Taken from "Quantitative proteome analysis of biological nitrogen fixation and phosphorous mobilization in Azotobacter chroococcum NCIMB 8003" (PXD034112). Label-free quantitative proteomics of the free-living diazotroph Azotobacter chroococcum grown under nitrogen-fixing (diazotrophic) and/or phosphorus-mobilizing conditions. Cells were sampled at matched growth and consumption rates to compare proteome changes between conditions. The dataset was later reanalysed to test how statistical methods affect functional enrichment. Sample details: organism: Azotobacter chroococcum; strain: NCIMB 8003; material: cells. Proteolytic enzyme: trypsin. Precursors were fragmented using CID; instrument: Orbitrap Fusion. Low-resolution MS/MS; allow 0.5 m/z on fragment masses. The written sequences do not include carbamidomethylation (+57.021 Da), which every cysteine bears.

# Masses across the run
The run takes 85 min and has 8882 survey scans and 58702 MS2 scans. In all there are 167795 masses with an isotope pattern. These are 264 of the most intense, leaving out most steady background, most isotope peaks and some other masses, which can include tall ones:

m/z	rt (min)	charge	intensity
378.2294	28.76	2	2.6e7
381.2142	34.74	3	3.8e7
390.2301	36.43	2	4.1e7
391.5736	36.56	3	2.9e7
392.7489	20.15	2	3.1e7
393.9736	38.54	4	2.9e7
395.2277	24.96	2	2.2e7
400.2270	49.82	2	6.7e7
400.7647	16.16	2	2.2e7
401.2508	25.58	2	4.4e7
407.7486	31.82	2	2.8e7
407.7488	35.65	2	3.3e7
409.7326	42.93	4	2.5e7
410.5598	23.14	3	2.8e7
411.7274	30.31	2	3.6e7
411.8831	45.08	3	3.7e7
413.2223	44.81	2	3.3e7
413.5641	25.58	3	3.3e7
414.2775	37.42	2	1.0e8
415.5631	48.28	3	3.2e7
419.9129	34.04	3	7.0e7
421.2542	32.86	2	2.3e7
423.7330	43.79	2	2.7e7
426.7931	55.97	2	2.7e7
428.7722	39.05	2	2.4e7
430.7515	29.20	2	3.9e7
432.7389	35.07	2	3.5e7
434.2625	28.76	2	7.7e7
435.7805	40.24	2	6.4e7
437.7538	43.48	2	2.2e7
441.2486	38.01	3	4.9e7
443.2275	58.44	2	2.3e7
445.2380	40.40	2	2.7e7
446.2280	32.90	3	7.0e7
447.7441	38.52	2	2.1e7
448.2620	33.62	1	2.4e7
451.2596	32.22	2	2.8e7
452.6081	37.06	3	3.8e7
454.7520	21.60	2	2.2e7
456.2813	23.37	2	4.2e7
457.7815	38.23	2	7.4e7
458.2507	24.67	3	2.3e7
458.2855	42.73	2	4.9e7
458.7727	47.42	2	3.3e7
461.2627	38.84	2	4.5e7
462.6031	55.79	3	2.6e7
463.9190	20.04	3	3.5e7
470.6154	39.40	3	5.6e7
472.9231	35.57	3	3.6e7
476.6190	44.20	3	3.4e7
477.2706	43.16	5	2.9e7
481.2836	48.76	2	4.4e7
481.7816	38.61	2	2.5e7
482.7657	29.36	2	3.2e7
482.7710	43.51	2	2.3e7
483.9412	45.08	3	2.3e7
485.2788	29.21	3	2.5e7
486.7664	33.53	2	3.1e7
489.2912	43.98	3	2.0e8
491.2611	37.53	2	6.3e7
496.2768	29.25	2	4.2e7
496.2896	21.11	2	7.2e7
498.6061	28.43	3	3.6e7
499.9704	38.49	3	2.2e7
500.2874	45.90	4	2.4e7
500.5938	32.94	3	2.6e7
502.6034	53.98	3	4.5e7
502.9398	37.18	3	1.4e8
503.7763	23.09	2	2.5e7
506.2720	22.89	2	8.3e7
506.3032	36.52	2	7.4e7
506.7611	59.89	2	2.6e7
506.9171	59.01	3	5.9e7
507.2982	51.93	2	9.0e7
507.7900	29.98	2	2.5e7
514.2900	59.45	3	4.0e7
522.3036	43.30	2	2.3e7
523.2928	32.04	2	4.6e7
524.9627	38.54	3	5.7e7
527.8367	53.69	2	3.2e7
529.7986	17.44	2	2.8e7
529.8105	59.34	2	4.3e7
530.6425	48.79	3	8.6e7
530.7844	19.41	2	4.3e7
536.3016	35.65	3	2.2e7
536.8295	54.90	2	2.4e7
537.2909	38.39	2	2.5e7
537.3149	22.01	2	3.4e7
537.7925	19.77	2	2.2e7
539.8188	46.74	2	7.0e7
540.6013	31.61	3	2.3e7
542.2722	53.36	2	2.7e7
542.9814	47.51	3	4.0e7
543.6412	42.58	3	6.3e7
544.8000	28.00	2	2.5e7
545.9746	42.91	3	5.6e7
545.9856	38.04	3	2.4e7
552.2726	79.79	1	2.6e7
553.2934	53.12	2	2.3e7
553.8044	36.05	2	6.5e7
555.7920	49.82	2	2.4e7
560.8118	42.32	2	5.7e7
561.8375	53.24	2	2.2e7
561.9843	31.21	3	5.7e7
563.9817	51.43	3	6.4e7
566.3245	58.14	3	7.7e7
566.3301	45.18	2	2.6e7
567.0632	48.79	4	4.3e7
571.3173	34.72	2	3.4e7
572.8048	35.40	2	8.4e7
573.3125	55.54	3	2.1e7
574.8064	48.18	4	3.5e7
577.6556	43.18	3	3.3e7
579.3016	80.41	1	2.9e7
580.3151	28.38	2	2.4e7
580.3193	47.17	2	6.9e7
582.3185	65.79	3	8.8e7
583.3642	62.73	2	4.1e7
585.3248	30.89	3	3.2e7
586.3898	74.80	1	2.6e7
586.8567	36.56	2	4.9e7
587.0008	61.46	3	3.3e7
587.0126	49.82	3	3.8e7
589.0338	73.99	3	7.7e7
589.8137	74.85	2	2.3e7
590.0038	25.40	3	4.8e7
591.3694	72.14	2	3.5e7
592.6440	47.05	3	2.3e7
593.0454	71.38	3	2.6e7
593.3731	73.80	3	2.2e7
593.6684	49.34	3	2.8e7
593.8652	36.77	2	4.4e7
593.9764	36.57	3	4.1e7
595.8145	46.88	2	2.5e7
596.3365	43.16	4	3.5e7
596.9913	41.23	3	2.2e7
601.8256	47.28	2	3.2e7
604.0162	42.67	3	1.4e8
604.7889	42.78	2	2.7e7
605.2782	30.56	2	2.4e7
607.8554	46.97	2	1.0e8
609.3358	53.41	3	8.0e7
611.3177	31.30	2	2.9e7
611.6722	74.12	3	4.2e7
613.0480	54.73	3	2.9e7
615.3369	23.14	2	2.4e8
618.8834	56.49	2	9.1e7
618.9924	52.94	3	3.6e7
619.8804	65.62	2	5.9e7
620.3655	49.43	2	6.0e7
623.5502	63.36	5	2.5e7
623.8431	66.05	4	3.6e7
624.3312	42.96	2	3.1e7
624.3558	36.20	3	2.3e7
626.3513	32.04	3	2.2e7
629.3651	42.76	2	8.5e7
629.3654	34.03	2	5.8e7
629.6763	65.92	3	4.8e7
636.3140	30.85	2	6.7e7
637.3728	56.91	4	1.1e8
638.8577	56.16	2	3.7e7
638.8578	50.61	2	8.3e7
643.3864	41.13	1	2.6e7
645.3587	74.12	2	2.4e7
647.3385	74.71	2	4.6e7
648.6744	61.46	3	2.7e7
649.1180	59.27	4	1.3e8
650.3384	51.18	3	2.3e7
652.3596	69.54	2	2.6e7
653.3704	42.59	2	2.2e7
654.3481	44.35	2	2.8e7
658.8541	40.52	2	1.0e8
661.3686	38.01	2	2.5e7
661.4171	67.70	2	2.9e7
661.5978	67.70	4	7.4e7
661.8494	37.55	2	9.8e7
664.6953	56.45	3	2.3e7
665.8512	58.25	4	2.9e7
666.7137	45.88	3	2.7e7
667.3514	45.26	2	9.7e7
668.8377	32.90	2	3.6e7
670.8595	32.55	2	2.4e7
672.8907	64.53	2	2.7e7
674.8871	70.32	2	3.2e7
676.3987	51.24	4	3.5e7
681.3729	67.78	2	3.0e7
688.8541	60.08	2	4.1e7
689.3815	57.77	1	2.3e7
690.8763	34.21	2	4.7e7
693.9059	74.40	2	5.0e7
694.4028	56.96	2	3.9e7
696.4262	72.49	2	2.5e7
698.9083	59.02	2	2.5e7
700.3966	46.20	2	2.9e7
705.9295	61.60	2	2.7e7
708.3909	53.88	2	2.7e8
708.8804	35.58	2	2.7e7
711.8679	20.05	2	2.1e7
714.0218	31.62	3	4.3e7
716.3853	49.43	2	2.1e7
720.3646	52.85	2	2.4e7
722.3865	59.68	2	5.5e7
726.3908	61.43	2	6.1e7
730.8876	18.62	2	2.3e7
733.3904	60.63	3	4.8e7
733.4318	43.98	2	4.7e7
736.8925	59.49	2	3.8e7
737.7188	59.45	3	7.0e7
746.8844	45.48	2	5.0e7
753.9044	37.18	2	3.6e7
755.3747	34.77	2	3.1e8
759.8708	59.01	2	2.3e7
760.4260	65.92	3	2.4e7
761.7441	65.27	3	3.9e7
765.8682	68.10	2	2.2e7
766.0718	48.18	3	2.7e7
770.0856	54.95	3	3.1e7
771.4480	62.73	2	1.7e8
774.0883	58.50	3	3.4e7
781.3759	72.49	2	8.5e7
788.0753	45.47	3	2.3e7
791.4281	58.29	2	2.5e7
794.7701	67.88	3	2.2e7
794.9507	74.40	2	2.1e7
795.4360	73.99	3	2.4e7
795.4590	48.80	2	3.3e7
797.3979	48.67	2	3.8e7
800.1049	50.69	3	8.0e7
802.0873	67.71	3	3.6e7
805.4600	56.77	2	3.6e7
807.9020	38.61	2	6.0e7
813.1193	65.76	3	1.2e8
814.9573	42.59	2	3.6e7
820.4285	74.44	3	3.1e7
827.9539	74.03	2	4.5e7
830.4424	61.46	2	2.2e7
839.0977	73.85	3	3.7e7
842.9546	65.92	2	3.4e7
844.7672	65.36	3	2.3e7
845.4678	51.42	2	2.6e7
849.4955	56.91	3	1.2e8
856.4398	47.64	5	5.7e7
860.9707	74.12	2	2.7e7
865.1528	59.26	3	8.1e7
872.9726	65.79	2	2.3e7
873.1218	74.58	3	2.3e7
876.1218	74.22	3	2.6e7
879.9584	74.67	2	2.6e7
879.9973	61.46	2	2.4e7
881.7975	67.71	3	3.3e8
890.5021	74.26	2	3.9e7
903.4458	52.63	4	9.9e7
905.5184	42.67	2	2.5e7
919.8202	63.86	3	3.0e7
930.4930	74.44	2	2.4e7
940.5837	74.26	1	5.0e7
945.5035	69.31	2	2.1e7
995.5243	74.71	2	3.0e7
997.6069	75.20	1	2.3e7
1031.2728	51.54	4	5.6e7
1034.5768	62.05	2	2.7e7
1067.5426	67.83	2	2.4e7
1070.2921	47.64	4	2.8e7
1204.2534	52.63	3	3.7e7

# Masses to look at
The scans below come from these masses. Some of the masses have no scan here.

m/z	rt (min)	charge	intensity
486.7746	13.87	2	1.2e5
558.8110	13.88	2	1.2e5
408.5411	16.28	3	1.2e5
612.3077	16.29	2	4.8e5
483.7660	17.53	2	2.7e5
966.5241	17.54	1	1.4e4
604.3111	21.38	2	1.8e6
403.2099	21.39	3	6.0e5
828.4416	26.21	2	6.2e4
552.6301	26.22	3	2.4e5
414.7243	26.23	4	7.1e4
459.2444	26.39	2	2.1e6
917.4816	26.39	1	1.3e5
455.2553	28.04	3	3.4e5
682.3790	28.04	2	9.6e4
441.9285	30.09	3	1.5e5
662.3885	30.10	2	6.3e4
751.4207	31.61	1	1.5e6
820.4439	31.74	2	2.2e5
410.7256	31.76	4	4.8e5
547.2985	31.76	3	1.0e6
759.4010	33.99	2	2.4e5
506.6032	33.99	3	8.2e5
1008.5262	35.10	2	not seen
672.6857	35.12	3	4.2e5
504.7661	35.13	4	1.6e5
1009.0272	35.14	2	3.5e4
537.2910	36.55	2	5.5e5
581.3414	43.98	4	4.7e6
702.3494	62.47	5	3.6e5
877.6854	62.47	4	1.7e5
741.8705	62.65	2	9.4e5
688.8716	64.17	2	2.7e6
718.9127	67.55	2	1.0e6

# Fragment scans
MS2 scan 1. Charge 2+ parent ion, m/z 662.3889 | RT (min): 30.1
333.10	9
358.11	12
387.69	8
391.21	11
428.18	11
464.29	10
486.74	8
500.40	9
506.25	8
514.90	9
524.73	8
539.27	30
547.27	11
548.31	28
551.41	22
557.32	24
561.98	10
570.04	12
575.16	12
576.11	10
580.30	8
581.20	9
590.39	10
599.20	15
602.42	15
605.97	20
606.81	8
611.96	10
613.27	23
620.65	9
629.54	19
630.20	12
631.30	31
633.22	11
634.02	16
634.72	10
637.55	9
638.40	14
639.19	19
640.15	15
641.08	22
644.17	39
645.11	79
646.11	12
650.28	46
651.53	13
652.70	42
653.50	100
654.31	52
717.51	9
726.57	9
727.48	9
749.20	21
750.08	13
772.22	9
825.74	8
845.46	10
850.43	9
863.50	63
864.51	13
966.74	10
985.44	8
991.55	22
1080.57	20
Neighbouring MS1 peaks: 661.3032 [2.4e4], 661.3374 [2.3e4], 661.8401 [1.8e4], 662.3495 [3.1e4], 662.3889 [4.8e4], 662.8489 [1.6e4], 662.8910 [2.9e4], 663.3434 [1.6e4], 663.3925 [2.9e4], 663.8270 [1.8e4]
Call: NAFKHLAIANPK
Match confidence: 99%
Runners-up: none
Interpreted peaks: 333.10 is b3; 358.11 is y3; 580.30 is b5-H2O; 581.20 is b5-NH3; 613.27 is y6; 653.50 is precursor-H2O^2+; 726.57 is y7; 863.50 is y8; 864.51 is y8 13C; 991.55 is y9; 1080.57 is b10

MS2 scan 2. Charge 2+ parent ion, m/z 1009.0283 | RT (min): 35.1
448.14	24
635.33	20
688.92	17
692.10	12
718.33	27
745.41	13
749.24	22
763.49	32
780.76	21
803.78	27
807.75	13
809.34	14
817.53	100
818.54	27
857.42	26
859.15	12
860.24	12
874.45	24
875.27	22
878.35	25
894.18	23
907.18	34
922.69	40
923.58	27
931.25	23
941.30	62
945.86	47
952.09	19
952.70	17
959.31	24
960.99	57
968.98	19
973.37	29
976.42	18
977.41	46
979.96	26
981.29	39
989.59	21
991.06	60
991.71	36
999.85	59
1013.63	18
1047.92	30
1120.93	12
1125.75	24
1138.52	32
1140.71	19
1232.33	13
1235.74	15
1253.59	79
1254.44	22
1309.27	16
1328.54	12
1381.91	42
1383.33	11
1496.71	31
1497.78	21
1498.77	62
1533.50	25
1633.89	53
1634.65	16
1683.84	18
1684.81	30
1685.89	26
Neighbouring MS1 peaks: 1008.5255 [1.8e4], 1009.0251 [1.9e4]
Call: VAVIHDKDTYGQGIADSAR with an M+1 precursor
Match confidence: 99%
Runners-up: none
Interpreted peaks: 448.14 is y4; 635.33 is b6; 745.41 is b7-H2O; 763.49 is b7; 817.53 is y8; 818.54 is y8 13C; 857.42 is y9-NH3; 874.45 is y9; 878.35 is b8; 959.31 is y18^2+; 999.85 is precursor-H2O^2+; 1138.52 is y11; 1253.59 is y12; 1254.44 is y12 13C; 1381.91 is y13; 1496.71 is y14; 1633.89 is y15; 1683.84 is b16

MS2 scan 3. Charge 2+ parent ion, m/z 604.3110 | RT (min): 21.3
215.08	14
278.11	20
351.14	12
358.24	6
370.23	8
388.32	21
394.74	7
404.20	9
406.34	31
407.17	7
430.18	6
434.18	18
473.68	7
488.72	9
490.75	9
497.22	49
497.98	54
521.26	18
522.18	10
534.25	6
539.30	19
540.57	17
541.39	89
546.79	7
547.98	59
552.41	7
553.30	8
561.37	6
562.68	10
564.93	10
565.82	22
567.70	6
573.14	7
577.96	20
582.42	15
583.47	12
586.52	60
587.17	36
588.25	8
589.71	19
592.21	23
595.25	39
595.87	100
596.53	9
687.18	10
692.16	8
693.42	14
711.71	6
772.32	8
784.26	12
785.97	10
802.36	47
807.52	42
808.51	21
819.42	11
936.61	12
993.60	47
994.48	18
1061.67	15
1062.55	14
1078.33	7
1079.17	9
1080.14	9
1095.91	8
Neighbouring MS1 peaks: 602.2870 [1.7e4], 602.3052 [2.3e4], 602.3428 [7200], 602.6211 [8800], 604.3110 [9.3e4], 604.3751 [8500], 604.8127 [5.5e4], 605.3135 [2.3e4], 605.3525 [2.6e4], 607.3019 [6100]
Call: LTGENTADKMK
Match confidence: 99%
Runners-up: none
Interpreted peaks: 215.08 is b2; 278.11 is y2; 388.32 is y3-H2O; 404.20 is y7^2+; 406.34 is y3; 407.17 is y3 13C; 497.22 is y9^2+ or b5-H2O; 521.26 is y4; 547.98 is y10^2+; 592.21 is y5; 595.25 is precursor-H2O^2+; 687.18 is b7; 693.42 is y6; 784.26 is b8-H2O; 802.36 is b8; 807.52 is y7; 808.51 is y7 13C; 936.61 is y8; 993.60 is y9; 994.48 is y9 13C; 1061.67 is b10

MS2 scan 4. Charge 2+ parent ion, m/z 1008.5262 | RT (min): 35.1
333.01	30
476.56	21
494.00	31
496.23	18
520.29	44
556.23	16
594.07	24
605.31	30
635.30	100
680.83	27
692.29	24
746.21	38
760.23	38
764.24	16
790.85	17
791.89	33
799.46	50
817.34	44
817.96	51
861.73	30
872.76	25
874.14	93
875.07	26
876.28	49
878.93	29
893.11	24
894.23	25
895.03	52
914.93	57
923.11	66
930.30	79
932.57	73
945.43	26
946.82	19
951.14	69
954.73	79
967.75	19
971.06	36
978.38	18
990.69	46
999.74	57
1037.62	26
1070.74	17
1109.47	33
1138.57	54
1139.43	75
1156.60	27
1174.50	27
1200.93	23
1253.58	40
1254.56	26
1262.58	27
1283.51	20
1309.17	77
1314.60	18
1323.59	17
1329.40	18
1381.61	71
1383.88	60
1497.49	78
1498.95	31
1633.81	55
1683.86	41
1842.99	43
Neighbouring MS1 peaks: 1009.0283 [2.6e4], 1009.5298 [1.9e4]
Call: VAVIHDKDTYGQGIADSAR
Match confidence: 99%
Runners-up: none
Interpreted peaks: 333.01 is y3; 520.29 is b5; 635.30 is b6; 817.34 is y8; 874.14 is y16^2+ or y9; 999.74 is precursor-H2O^2+; 1037.62 is y10; 1138.57 is y11; 1253.58 is y12; 1254.56 is y12 13C; 1381.61 is y13; 1633.81 is y15; 1683.86 is b16

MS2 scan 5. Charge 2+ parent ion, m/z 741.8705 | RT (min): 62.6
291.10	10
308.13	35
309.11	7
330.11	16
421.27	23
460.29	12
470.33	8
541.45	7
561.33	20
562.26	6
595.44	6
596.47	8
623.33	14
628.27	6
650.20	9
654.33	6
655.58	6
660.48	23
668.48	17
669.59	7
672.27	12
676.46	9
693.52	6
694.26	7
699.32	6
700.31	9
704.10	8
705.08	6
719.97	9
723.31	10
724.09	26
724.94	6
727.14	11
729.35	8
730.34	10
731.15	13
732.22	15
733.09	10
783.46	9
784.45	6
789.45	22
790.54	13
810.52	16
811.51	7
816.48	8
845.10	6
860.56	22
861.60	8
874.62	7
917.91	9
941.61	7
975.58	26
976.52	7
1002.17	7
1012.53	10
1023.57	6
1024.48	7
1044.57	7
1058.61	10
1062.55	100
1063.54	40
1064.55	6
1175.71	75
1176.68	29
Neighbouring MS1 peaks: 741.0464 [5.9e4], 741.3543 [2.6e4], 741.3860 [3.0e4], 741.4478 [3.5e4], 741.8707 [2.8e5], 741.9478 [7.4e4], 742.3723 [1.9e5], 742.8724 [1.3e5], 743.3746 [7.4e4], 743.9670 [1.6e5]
Call: FCISDAEVTELAK
Match confidence: 99%
Runners-up: none
Interpreted peaks: 291.10 is b2-NH3; 308.13 is b2; 421.27 is b3; 460.29 is y4; 561.33 is y5; 562.26 is y5 13C; 595.44 is a5; 623.33 is b5; 660.48 is y6; 668.48 is y12^2+; 694.26 is b6; 789.45 is y7; 790.54 is y7 13C; 860.56 is y8; 861.60 is y8 13C; 975.58 is y9; 976.52 is y9 13C; 1023.57 is b9; 1044.57 is y10-H2O; 1062.55 is y10; 1063.54 is y10 13C; 1175.71 is y11; 1176.68 is y11 13C

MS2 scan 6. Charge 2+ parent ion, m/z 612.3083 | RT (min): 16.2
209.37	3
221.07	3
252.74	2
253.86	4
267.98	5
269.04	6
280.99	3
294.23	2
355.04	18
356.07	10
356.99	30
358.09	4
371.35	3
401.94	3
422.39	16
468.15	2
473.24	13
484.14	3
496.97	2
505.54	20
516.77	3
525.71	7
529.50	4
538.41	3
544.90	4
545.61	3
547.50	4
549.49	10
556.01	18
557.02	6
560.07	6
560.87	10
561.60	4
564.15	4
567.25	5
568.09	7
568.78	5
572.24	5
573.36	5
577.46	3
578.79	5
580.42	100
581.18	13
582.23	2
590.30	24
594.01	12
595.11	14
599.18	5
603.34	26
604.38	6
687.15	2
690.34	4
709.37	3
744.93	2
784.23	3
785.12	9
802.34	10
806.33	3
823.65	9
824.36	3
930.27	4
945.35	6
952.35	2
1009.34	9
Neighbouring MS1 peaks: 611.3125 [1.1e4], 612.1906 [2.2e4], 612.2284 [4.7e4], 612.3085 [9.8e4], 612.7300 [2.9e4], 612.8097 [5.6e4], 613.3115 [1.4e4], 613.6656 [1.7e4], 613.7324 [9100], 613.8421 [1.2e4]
Against scan 3, the neutral mass is about 15.99 Da heavier. The peaks in common include scan 3's b8. Shifted by that mass: that scan's y2 to 294.23, y3 to 422.39, y6 to 709.37, y7 to 823.65, y8 to 952.35.
Call: LTGENTADKM[Oxidation]K
Match confidence: 99%
Runners-up: none
Interpreted peaks: 294.23 is y2; 422.39 is y3; 505.54 is y9^2+; 556.01 is y10^2+; 590.30 is y5-H2O; 603.34 is precursor-H2O^2+; 709.37 is y6; 802.34 is b8; 806.33 is y7-NH3; 823.65 is y7; 952.35 is y8; 1009.34 is y9

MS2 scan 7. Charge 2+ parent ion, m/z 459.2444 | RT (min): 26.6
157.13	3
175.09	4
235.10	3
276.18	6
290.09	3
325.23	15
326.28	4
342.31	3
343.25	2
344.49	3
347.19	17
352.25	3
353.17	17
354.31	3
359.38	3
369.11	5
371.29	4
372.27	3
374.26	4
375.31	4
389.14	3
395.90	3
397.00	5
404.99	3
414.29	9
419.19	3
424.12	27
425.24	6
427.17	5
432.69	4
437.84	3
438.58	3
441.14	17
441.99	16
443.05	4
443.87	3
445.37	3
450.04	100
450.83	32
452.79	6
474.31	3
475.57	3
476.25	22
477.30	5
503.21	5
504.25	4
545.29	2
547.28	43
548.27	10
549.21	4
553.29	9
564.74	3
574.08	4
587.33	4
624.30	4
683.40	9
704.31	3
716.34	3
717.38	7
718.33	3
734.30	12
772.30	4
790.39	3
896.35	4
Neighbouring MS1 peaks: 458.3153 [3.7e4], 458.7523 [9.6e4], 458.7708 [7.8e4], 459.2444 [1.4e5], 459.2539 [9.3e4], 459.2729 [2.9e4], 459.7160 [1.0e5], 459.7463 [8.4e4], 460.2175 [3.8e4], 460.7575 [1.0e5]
Call: EAGLAEATR
Match confidence: 99%
Runners-up: none
Interpreted peaks: 157.13 is y1-H2O; 175.09 is y1; 276.18 is y2; 347.19 is y3; 353.17 is b4-H2O; 354.31 is b4-H2O 13C; 371.29 is b4; 414.29 is a5; 424.12 is b5-H2O; 425.24 is b5-H2O 13C; 450.04 is precursor-H2O^2+; 476.25 is y4; 477.30 is y4 13C; 547.28 is y5; 548.27 is y5 13C; 553.29 is b6-H2O; 624.30 is b7-H2O; 717.38 is y7; 718.33 is y7 13C

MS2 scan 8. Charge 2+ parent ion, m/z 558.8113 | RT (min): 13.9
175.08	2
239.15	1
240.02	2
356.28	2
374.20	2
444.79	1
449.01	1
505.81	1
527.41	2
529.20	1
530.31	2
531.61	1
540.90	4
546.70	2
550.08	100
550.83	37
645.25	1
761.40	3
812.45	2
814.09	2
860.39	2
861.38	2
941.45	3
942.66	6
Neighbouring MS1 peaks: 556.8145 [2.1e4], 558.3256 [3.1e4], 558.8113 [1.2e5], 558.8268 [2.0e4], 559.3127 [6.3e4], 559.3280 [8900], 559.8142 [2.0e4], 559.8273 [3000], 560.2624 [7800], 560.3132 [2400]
Call: QKVEEEAKR
Match confidence: 85%
Runners-up: none
Interpreted peaks: 175.08 is y1; 374.20 is y3; 550.08 is precursor-H2O^2+; 761.40 is y6; 942.66 is b8

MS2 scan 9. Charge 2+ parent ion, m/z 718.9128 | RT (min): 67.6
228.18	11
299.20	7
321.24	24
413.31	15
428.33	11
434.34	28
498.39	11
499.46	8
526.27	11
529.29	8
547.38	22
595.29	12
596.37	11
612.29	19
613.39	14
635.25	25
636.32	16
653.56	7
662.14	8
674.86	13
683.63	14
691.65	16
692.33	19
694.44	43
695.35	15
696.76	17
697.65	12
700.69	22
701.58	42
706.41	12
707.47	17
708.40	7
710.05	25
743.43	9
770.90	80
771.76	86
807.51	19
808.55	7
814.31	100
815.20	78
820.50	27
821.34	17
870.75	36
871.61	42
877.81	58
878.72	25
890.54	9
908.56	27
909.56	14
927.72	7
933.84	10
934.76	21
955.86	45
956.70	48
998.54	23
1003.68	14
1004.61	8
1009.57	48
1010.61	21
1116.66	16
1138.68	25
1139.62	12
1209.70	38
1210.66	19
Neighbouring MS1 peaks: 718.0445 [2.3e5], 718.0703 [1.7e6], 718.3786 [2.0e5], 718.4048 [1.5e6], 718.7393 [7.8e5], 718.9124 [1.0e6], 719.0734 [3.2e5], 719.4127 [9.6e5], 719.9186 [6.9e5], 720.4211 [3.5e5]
Call: LNAETTLFIISSK
Match confidence: 99%
Runners-up: none
Interpreted peaks: 228.18 is b2; 299.20 is b3; 321.24 is y3; 428.33 is b4; 434.34 is y4; 529.29 is b5; 547.38 is y5; 612.29 is b6-H2O; 653.56 is y12-H2O^2+; 694.44 is y6; 695.35 is y6 13C; 710.05 is precursor-H2O^2+; 743.43 is b7; 807.51 is y7; 808.55 is y7 13C; 890.54 is b8 or y8-H2O; 908.56 is y8; 909.56 is y8 13C; 1003.68 is b9; 1004.61 is b9 13C; 1009.57 is y9; 1010.61 is y9 13C; 1116.66 is b10; 1138.68 is y10; 1139.62 is y10 13C; 1209.70 is y11; 1210.66 is y11 13C

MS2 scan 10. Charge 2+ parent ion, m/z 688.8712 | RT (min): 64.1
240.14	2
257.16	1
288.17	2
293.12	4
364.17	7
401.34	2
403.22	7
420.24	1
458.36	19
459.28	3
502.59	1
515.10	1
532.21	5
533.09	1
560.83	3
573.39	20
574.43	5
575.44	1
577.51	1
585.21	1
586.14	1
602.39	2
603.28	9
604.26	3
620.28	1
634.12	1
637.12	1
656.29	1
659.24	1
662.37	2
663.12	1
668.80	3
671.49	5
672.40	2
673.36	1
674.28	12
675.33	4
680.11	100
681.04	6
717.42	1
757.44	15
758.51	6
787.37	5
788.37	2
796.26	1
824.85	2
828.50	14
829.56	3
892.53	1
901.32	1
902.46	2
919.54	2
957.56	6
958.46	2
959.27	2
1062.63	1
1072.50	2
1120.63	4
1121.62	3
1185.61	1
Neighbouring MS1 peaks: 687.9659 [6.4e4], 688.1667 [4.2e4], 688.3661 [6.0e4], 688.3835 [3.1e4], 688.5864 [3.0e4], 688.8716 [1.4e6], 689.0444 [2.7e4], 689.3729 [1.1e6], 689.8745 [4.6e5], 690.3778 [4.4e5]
Call: QQYEAALDGLLR
Match confidence: 99%
Runners-up: none
Interpreted peaks: 288.17 is y2; 401.34 is y3; 403.22 is b3-NH3; 458.36 is y4; 459.28 is y4 13C; 532.21 is b4-NH3; 533.09 is b4-NH3 13C; 560.83 is y10^2+; 573.39 is y5; 574.43 is y5 13C; 603.28 is b5-NH3; 604.26 is b5-NH3 13C; 674.28 is b6-NH3; 675.33 is b6-NH3 13C; 680.11 is precursor-H2O^2+; 757.44 is y7; 758.51 is y7 13C; 787.37 is b7-NH3; 788.37 is b7-NH3 13C; 828.50 is y8; 829.56 is y8 13C; 902.46 is b8-NH3; 957.56 is y9; 1120.63 is y10; 1121.62 is y10 13C

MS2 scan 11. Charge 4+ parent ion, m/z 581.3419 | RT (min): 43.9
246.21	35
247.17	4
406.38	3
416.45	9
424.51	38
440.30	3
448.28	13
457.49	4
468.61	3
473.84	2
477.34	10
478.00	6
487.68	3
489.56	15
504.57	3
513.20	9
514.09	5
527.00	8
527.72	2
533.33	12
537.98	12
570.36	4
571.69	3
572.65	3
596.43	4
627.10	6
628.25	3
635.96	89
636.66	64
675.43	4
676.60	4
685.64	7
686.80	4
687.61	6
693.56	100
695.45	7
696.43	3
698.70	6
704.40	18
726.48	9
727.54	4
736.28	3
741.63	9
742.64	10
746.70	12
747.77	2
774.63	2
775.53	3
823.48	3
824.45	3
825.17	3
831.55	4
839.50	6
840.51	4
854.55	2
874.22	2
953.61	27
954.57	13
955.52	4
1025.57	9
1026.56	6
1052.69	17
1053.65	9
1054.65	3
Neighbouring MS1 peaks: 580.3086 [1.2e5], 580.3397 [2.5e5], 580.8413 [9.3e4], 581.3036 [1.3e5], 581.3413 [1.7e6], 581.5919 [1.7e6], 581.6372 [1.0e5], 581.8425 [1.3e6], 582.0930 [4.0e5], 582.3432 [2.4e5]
Call: none found

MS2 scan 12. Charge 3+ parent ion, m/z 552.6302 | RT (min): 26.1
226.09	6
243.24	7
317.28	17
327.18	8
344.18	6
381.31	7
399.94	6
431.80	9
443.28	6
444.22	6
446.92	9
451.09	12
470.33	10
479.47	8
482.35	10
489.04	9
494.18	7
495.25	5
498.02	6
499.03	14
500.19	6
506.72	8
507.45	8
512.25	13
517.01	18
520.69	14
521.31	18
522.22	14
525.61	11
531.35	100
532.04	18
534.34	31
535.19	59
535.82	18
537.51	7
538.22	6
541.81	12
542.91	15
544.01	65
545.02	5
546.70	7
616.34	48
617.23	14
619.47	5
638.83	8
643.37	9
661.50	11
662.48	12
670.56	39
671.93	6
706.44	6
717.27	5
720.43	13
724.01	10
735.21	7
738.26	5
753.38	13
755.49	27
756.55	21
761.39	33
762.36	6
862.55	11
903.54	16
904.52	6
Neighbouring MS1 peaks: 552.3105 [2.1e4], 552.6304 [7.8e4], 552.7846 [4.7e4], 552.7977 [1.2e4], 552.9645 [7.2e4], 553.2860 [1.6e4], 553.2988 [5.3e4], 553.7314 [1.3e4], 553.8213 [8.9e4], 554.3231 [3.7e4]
Call: QLRGTSLM[Oxidation]HPSDVAK
Match confidence: 99%
Runners-up: none
Interpreted peaks: 317.28 is y3; 381.31 is b3-NH3; 443.28 is b8-H2O^2+; 451.09 is y8^2+; 507.45 is y9^2+; 520.69 is b9^2+; 616.34 is y6; 617.23 is y6 13C; 643.37 is b6; 661.50 is b12-H2O^2+; 670.56 is b12^2+; 753.38 is y7; 755.49 is b14^2+ or y14-H2O^2+; 903.54 is b8; 904.52 is b8 13C

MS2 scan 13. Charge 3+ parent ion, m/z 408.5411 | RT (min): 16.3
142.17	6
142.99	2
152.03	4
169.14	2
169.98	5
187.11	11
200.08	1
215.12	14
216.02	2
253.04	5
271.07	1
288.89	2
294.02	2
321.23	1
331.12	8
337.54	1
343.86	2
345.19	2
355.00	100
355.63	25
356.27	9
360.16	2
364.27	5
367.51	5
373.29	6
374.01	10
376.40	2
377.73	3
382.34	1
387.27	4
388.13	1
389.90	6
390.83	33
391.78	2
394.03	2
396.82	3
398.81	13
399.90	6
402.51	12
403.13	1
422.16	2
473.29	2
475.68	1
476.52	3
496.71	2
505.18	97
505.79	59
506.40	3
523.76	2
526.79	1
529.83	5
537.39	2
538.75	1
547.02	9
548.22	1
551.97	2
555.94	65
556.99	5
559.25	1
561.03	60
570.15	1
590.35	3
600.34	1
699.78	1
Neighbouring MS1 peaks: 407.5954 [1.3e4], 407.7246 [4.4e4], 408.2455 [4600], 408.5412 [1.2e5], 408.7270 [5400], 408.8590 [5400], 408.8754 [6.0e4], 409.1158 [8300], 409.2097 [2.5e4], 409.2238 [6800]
The same neutral mass as scan 6, at another charge and at about the same time. Recurring here: that scan's y2, y3, y9^2+ and y10^2+.
Call: LTGENTADKM[Oxidation]K
Match confidence: 95%
Runners-up: none
Interpreted peaks: 187.11 is a2; 215.12 is b2; 294.02 is y2; 355.00 is y6^2+; 402.51 is precursor-H2O^3+; 422.16 is y3; 505.18 is y9^2+; 547.02 is y10-H2O^2+; 555.94 is y10^2+

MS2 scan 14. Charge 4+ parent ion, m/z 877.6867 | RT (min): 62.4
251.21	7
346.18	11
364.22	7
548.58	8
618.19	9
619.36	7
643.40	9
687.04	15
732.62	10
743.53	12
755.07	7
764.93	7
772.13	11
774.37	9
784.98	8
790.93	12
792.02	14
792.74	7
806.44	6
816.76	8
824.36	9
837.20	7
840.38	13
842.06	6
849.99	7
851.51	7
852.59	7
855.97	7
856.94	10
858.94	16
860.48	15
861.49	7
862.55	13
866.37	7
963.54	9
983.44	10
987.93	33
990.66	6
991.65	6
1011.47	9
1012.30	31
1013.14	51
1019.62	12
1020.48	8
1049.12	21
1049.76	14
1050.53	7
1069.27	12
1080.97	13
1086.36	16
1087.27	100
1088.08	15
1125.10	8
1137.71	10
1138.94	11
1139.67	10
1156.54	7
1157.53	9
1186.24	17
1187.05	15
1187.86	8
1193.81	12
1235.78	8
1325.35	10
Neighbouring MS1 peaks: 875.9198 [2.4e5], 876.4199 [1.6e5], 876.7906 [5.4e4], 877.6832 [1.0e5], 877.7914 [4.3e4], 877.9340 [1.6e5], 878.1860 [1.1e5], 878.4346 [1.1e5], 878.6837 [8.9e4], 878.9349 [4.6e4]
Call: HLILAAIEEFPHIPVCMHQDHGTSPDVCQR
Match confidence: 99%
Runners-up: none
Interpreted peaks: 251.21 is b2; 346.18 is b3-H2O; 364.22 is b3; 618.19 is b11^2+; 732.62 is b7; 774.37 is y6; 840.38 is y21^3+; 987.93 is y25^3+; 990.66 is b9; 1011.47 is y26^3+; 1012.30 is y17^2+; 1019.62 is y9; 1020.48 is y9 13C; 1049.12 is y27^3+; 1069.27 is y18^2+ or b28^3+; 1137.71 is b10 or y19^2+; 1156.54 is y10; 1186.24 is y20^2+

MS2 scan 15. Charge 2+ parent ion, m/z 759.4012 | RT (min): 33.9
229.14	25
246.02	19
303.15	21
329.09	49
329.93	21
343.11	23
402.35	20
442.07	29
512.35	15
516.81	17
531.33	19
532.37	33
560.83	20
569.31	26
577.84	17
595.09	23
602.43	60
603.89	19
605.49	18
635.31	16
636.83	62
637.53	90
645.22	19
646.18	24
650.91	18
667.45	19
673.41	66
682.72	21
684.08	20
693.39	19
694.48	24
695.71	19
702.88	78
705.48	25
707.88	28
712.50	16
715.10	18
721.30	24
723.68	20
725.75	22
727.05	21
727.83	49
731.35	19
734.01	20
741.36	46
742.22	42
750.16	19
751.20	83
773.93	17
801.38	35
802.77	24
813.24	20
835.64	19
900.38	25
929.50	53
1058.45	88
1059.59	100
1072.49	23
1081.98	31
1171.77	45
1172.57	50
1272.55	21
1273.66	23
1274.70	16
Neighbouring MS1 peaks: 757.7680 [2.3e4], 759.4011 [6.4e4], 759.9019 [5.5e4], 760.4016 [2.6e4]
Call: NMTIEQQAAEVRK
Match confidence: 99%
Runners-up: none
Interpreted peaks: 229.14 is b2-NH3; 246.02 is b2; 303.15 is y2; 329.09 is b3-H2O; 402.35 is y3; 442.07 is b4-H2O; 531.33 is y4; 602.43 is y5; 636.83 is y11^2+; 673.41 is y6; 751.20 is precursor-NH3^2+; 801.38 is y7; 929.50 is y8; 1058.45 is y9; 1171.77 is y10; 1272.55 is y11

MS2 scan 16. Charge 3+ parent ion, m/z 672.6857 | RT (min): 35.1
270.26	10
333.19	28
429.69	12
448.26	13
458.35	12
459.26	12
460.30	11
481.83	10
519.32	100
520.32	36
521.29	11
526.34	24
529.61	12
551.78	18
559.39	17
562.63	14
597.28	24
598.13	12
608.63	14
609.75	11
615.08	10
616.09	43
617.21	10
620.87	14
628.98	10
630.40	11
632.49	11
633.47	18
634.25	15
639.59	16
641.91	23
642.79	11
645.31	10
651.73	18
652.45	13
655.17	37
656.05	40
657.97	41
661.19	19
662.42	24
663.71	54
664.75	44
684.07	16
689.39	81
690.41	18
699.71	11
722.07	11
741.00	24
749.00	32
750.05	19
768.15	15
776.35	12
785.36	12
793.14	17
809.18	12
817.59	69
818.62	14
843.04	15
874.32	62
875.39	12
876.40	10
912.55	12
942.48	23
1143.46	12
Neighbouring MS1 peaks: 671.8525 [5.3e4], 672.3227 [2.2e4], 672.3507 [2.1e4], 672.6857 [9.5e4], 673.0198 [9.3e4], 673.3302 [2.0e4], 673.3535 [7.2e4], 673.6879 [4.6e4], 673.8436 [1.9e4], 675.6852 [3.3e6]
Call: VAVIHDKDTYGQGIADSAR
Match confidence: 99%
Runners-up: none
Interpreted peaks: 270.26 is b3; 333.19 is y3; 448.26 is y4; 519.32 is y5 or y10^2+; 616.09 is y17^3+; 632.49 is y6; 689.39 is y7; 690.41 is y7 13C; 749.00 is y14^2+; 817.59 is y15^2+; 874.32 is y16^2+ or y9; 912.55 is b18-H2O^2+

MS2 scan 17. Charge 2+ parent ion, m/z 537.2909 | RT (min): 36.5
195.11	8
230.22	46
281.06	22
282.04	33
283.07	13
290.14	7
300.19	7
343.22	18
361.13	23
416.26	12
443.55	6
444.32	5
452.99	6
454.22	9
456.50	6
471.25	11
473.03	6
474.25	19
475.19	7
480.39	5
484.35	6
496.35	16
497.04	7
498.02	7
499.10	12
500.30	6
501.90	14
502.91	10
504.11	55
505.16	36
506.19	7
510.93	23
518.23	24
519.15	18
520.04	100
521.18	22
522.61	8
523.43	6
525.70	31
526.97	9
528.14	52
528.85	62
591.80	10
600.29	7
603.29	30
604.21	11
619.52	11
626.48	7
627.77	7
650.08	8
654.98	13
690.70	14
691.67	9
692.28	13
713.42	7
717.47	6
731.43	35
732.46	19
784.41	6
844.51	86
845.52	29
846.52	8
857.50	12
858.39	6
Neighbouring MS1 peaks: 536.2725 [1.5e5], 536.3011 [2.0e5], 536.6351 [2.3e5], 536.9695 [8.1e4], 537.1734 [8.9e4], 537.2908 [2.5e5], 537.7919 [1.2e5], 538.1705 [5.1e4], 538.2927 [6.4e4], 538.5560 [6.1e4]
Call: TQLQEIADR
Match confidence: 99%
Runners-up: none
Interpreted peaks: 230.22 is b2; 290.14 is y2; 343.22 is b3; 361.13 is y3; 454.22 is b4-NH3; 471.25 is b4; 474.25 is y4; 475.19 is y4 13C; 528.14 is precursor-H2O^2+; 600.29 is b5; 603.29 is y5; 604.21 is y5 13C; 731.43 is y6; 732.46 is y6 13C; 784.41 is b7; 844.51 is y7; 845.52 is y7 13C

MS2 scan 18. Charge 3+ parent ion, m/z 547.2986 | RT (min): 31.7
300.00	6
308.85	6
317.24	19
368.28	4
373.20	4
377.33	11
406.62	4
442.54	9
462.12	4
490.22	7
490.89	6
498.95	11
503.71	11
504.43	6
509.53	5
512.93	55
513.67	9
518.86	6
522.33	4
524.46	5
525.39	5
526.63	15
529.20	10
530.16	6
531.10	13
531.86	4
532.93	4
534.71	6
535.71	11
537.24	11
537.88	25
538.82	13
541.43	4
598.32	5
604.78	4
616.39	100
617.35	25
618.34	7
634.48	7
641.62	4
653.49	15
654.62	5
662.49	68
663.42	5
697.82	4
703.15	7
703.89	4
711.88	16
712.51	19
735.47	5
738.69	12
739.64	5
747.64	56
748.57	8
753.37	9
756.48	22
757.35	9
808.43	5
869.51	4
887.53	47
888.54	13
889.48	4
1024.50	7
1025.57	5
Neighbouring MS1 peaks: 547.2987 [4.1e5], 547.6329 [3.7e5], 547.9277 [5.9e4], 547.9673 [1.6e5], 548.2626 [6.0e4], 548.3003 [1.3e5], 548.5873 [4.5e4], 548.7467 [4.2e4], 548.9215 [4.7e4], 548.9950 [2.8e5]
Against scan 12, the neutral mass is about 15.99 Da lighter. The peaks in common include that scan's y3, y6 and y7. Moved by the same mass, divided by the ion's charge: that scan's b8 to 887.53, b9^2+ to 512.93, b12^2+ to 662.49.
Call: QLRGTSLMHPSDVAK
Match confidence: 99%
Runners-up: none
Interpreted peaks: 317.24 is y3; 377.33 is y7^2+; 503.71 is b9-H2O^2+; 512.93 is b9^2+; 598.32 is y6-H2O; 616.39 is y6; 617.35 is y6 13C; 653.49 is b12-H2O^2+; 662.49 is b12^2+; 711.88 is b13^2+; 747.64 is b14^2+; 753.37 is y7; 756.48 is b7 or y14^2+; 869.51 is b8-H2O; 887.53 is b8; 888.54 is b8 13C; 1024.50 is b9; 1025.57 is b9 13C

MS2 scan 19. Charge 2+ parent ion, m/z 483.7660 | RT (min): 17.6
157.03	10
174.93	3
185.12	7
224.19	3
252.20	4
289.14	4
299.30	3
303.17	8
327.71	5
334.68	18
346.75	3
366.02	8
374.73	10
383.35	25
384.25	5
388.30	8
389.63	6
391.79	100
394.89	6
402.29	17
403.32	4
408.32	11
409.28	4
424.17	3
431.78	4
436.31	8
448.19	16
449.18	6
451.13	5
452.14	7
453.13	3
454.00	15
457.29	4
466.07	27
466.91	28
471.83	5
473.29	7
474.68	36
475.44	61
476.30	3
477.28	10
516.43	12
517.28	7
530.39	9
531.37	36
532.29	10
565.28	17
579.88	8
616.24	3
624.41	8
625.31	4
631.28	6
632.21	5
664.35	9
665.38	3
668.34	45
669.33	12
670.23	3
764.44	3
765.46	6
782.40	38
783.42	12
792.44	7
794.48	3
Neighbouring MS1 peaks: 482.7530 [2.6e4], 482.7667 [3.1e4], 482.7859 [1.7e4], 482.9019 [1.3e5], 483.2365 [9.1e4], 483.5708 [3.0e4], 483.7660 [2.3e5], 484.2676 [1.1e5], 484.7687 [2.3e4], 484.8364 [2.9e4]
Call: AINHEVQR
Match confidence: 99%
Runners-up: none
Interpreted peaks: 157.03 is y1-H2O or a2; 185.12 is b2; 299.30 is b3; 303.17 is y2; 334.68 is y5^2+; 391.79 is y6^2+; 402.29 is y3; 403.32 is y3 13C; 436.31 is b4; 448.19 is y7^2+; 474.68 is precursor-H2O^2+; 531.37 is y4; 532.29 is y4 13C; 565.28 is b5; 664.35 is b6; 665.38 is b6 13C; 668.34 is y5; 669.33 is y5 13C; 765.46 is y6-NH3; 782.40 is y6; 783.42 is y6 13C; 792.44 is b7

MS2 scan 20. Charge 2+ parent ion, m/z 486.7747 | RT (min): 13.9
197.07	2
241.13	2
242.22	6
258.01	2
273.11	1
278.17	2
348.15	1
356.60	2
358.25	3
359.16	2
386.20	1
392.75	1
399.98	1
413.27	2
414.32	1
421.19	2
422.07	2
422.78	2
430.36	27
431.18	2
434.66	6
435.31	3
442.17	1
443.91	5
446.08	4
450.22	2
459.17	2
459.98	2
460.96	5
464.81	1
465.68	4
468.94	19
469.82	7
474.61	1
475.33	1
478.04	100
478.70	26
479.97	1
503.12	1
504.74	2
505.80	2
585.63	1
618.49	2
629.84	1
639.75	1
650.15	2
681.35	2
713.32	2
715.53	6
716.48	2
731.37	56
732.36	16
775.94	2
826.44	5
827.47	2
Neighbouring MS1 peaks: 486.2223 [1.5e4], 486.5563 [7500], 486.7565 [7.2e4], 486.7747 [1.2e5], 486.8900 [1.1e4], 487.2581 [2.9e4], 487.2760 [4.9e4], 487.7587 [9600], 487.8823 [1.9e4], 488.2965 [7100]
Call: IKGSHTAMK
Match confidence: 95%
Runners-up: none
Interpreted peaks: 242.22 is b2; 358.25 is a4; 430.36 is y8^2+; 478.04 is precursor-H2O^2+; 478.70 is precursor-NH3^2+; 731.37 is y7; 732.36 is y7 13C; 826.44 is b8; 827.47 is b8 13C

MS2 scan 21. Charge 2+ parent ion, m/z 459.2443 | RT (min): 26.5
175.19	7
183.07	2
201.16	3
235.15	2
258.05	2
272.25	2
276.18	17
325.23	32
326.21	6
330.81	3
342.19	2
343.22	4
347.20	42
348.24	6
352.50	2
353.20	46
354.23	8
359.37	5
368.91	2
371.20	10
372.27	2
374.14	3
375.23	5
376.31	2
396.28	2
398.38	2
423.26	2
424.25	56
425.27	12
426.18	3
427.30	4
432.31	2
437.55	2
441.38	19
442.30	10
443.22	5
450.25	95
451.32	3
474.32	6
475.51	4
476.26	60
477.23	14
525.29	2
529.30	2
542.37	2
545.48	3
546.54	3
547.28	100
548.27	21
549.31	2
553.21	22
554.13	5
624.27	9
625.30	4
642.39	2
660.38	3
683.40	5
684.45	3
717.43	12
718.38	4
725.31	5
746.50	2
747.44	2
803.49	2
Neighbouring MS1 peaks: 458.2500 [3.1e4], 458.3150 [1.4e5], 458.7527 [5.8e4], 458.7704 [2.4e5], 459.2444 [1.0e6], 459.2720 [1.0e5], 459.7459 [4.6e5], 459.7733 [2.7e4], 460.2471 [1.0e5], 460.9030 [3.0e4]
Same precursor as scan 7 and at about the same time. Recurring here: scan 7's b4, y1, y2, y3, y4, y5 and y7.
Call: EAGLAEATR
Match confidence: 99%
Runners-up: none
Interpreted peaks: 175.19 is y1; 183.07 is b2-H2O; 201.16 is b2; 258.05 is b3; 276.18 is y2; 343.22 is a4; 347.20 is y3; 353.20 is b4-H2O; 354.23 is b4-H2O 13C; 371.20 is b4; 372.27 is b4 13C; 424.25 is b5-H2O; 425.27 is b5-H2O 13C; 450.25 is precursor-H2O^2+; 476.26 is y4; 477.23 is y4 13C; 529.30 is y5-H2O; 547.28 is y5; 548.27 is y5 13C; 553.21 is b6-H2O; 554.13 is b6-H2O 13C; 624.27 is b7-H2O; 625.30 is b7-H2O 13C; 660.38 is y6; 717.43 is y7; 718.38 is y7 13C; 725.31 is b8-H2O

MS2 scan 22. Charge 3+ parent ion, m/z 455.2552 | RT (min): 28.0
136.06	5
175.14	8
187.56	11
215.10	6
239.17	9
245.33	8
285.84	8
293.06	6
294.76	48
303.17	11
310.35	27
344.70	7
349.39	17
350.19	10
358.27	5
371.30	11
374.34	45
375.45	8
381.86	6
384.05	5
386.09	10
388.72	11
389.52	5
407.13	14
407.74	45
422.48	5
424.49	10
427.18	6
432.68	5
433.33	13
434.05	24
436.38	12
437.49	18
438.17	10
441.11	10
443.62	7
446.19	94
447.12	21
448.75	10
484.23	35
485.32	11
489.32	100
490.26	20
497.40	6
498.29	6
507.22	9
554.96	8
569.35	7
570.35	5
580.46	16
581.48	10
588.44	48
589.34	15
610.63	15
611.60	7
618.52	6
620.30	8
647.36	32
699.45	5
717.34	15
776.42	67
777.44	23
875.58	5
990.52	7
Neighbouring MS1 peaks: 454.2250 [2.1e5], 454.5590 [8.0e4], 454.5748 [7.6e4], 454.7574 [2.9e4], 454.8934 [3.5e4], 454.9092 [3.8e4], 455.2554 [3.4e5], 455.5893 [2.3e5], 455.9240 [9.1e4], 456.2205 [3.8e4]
Call: VRDLYEVDAKR
Match confidence: 99%
Runners-up: none
Interpreted peaks: 136.06 is imm(Y); 175.14 is y1; 187.56 is y3^2+; 239.17 is b2-NH3; 245.33 is y4^2+; 285.84 is y5-H2O^2+; 294.76 is y5^2+; 303.17 is y2; 371.30 is b3; 374.34 is y3; 375.45 is y3 13C; 388.72 is b6^2+; 422.48 is y10^3+; 438.17 is b7^2+; 441.11 is y7^2+; 484.23 is b4; 485.32 is b4 13C; 489.32 is y4; 490.26 is y4 13C; 497.40 is y8^2+; 554.96 is y9^2+; 588.44 is y5; 589.34 is y5 13C; 647.36 is b5; 699.45 is y6-H2O; 717.34 is y6; 776.42 is b6; 777.44 is b6 13C; 875.58 is b7; 990.52 is b8

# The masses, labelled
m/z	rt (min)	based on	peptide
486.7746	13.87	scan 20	IKGSHTAMK
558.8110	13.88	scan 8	QKVEEEAKR
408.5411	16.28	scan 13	LTGENTADKM[Oxidation]K
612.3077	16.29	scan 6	LTGENTADKM[Oxidation]K
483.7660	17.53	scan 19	AINHEVQR
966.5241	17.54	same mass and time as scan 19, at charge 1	AINHEVQR
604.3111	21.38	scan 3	LTGENTADKMK
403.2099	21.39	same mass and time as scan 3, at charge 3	LTGENTADKMK
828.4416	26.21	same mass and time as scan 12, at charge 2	QLRGTSLM[Oxidation]HPSDVAK
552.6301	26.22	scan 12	QLRGTSLM[Oxidation]HPSDVAK
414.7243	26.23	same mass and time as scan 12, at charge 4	QLRGTSLM[Oxidation]HPSDVAK
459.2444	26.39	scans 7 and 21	EAGLAEATR
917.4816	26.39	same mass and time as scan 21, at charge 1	EAGLAEATR
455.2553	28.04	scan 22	VRDLYEVDAKR
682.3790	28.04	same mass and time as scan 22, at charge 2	VRDLYEVDAKR
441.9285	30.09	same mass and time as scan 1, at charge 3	NAFKHLAIANPK
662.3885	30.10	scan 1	NAFKHLAIANPK
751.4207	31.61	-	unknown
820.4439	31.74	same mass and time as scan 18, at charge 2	QLRGTSLMHPSDVAK
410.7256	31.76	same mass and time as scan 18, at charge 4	QLRGTSLMHPSDVAK
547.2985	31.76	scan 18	QLRGTSLMHPSDVAK
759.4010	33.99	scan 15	NMTIEQQAAEVRK
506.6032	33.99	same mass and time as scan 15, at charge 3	NMTIEQQAAEVRK
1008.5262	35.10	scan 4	VAVIHDKDTYGQGIADSAR
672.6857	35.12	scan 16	VAVIHDKDTYGQGIADSAR
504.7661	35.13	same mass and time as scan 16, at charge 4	VAVIHDKDTYGQGIADSAR
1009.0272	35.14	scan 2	VAVIHDKDTYGQGIADSAR with an M+1 precursor
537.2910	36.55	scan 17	TQLQEIADR
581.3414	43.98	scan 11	unknown
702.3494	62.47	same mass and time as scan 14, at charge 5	HLILAAIEEFPHIPVCMHQDHGTSPDVCQR
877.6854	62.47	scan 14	HLILAAIEEFPHIPVCMHQDHGTSPDVCQR
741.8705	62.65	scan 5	FCISDAEVTELAK
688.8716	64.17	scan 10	QQYEAALDGLLR
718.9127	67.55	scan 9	LNAETTLFIISSK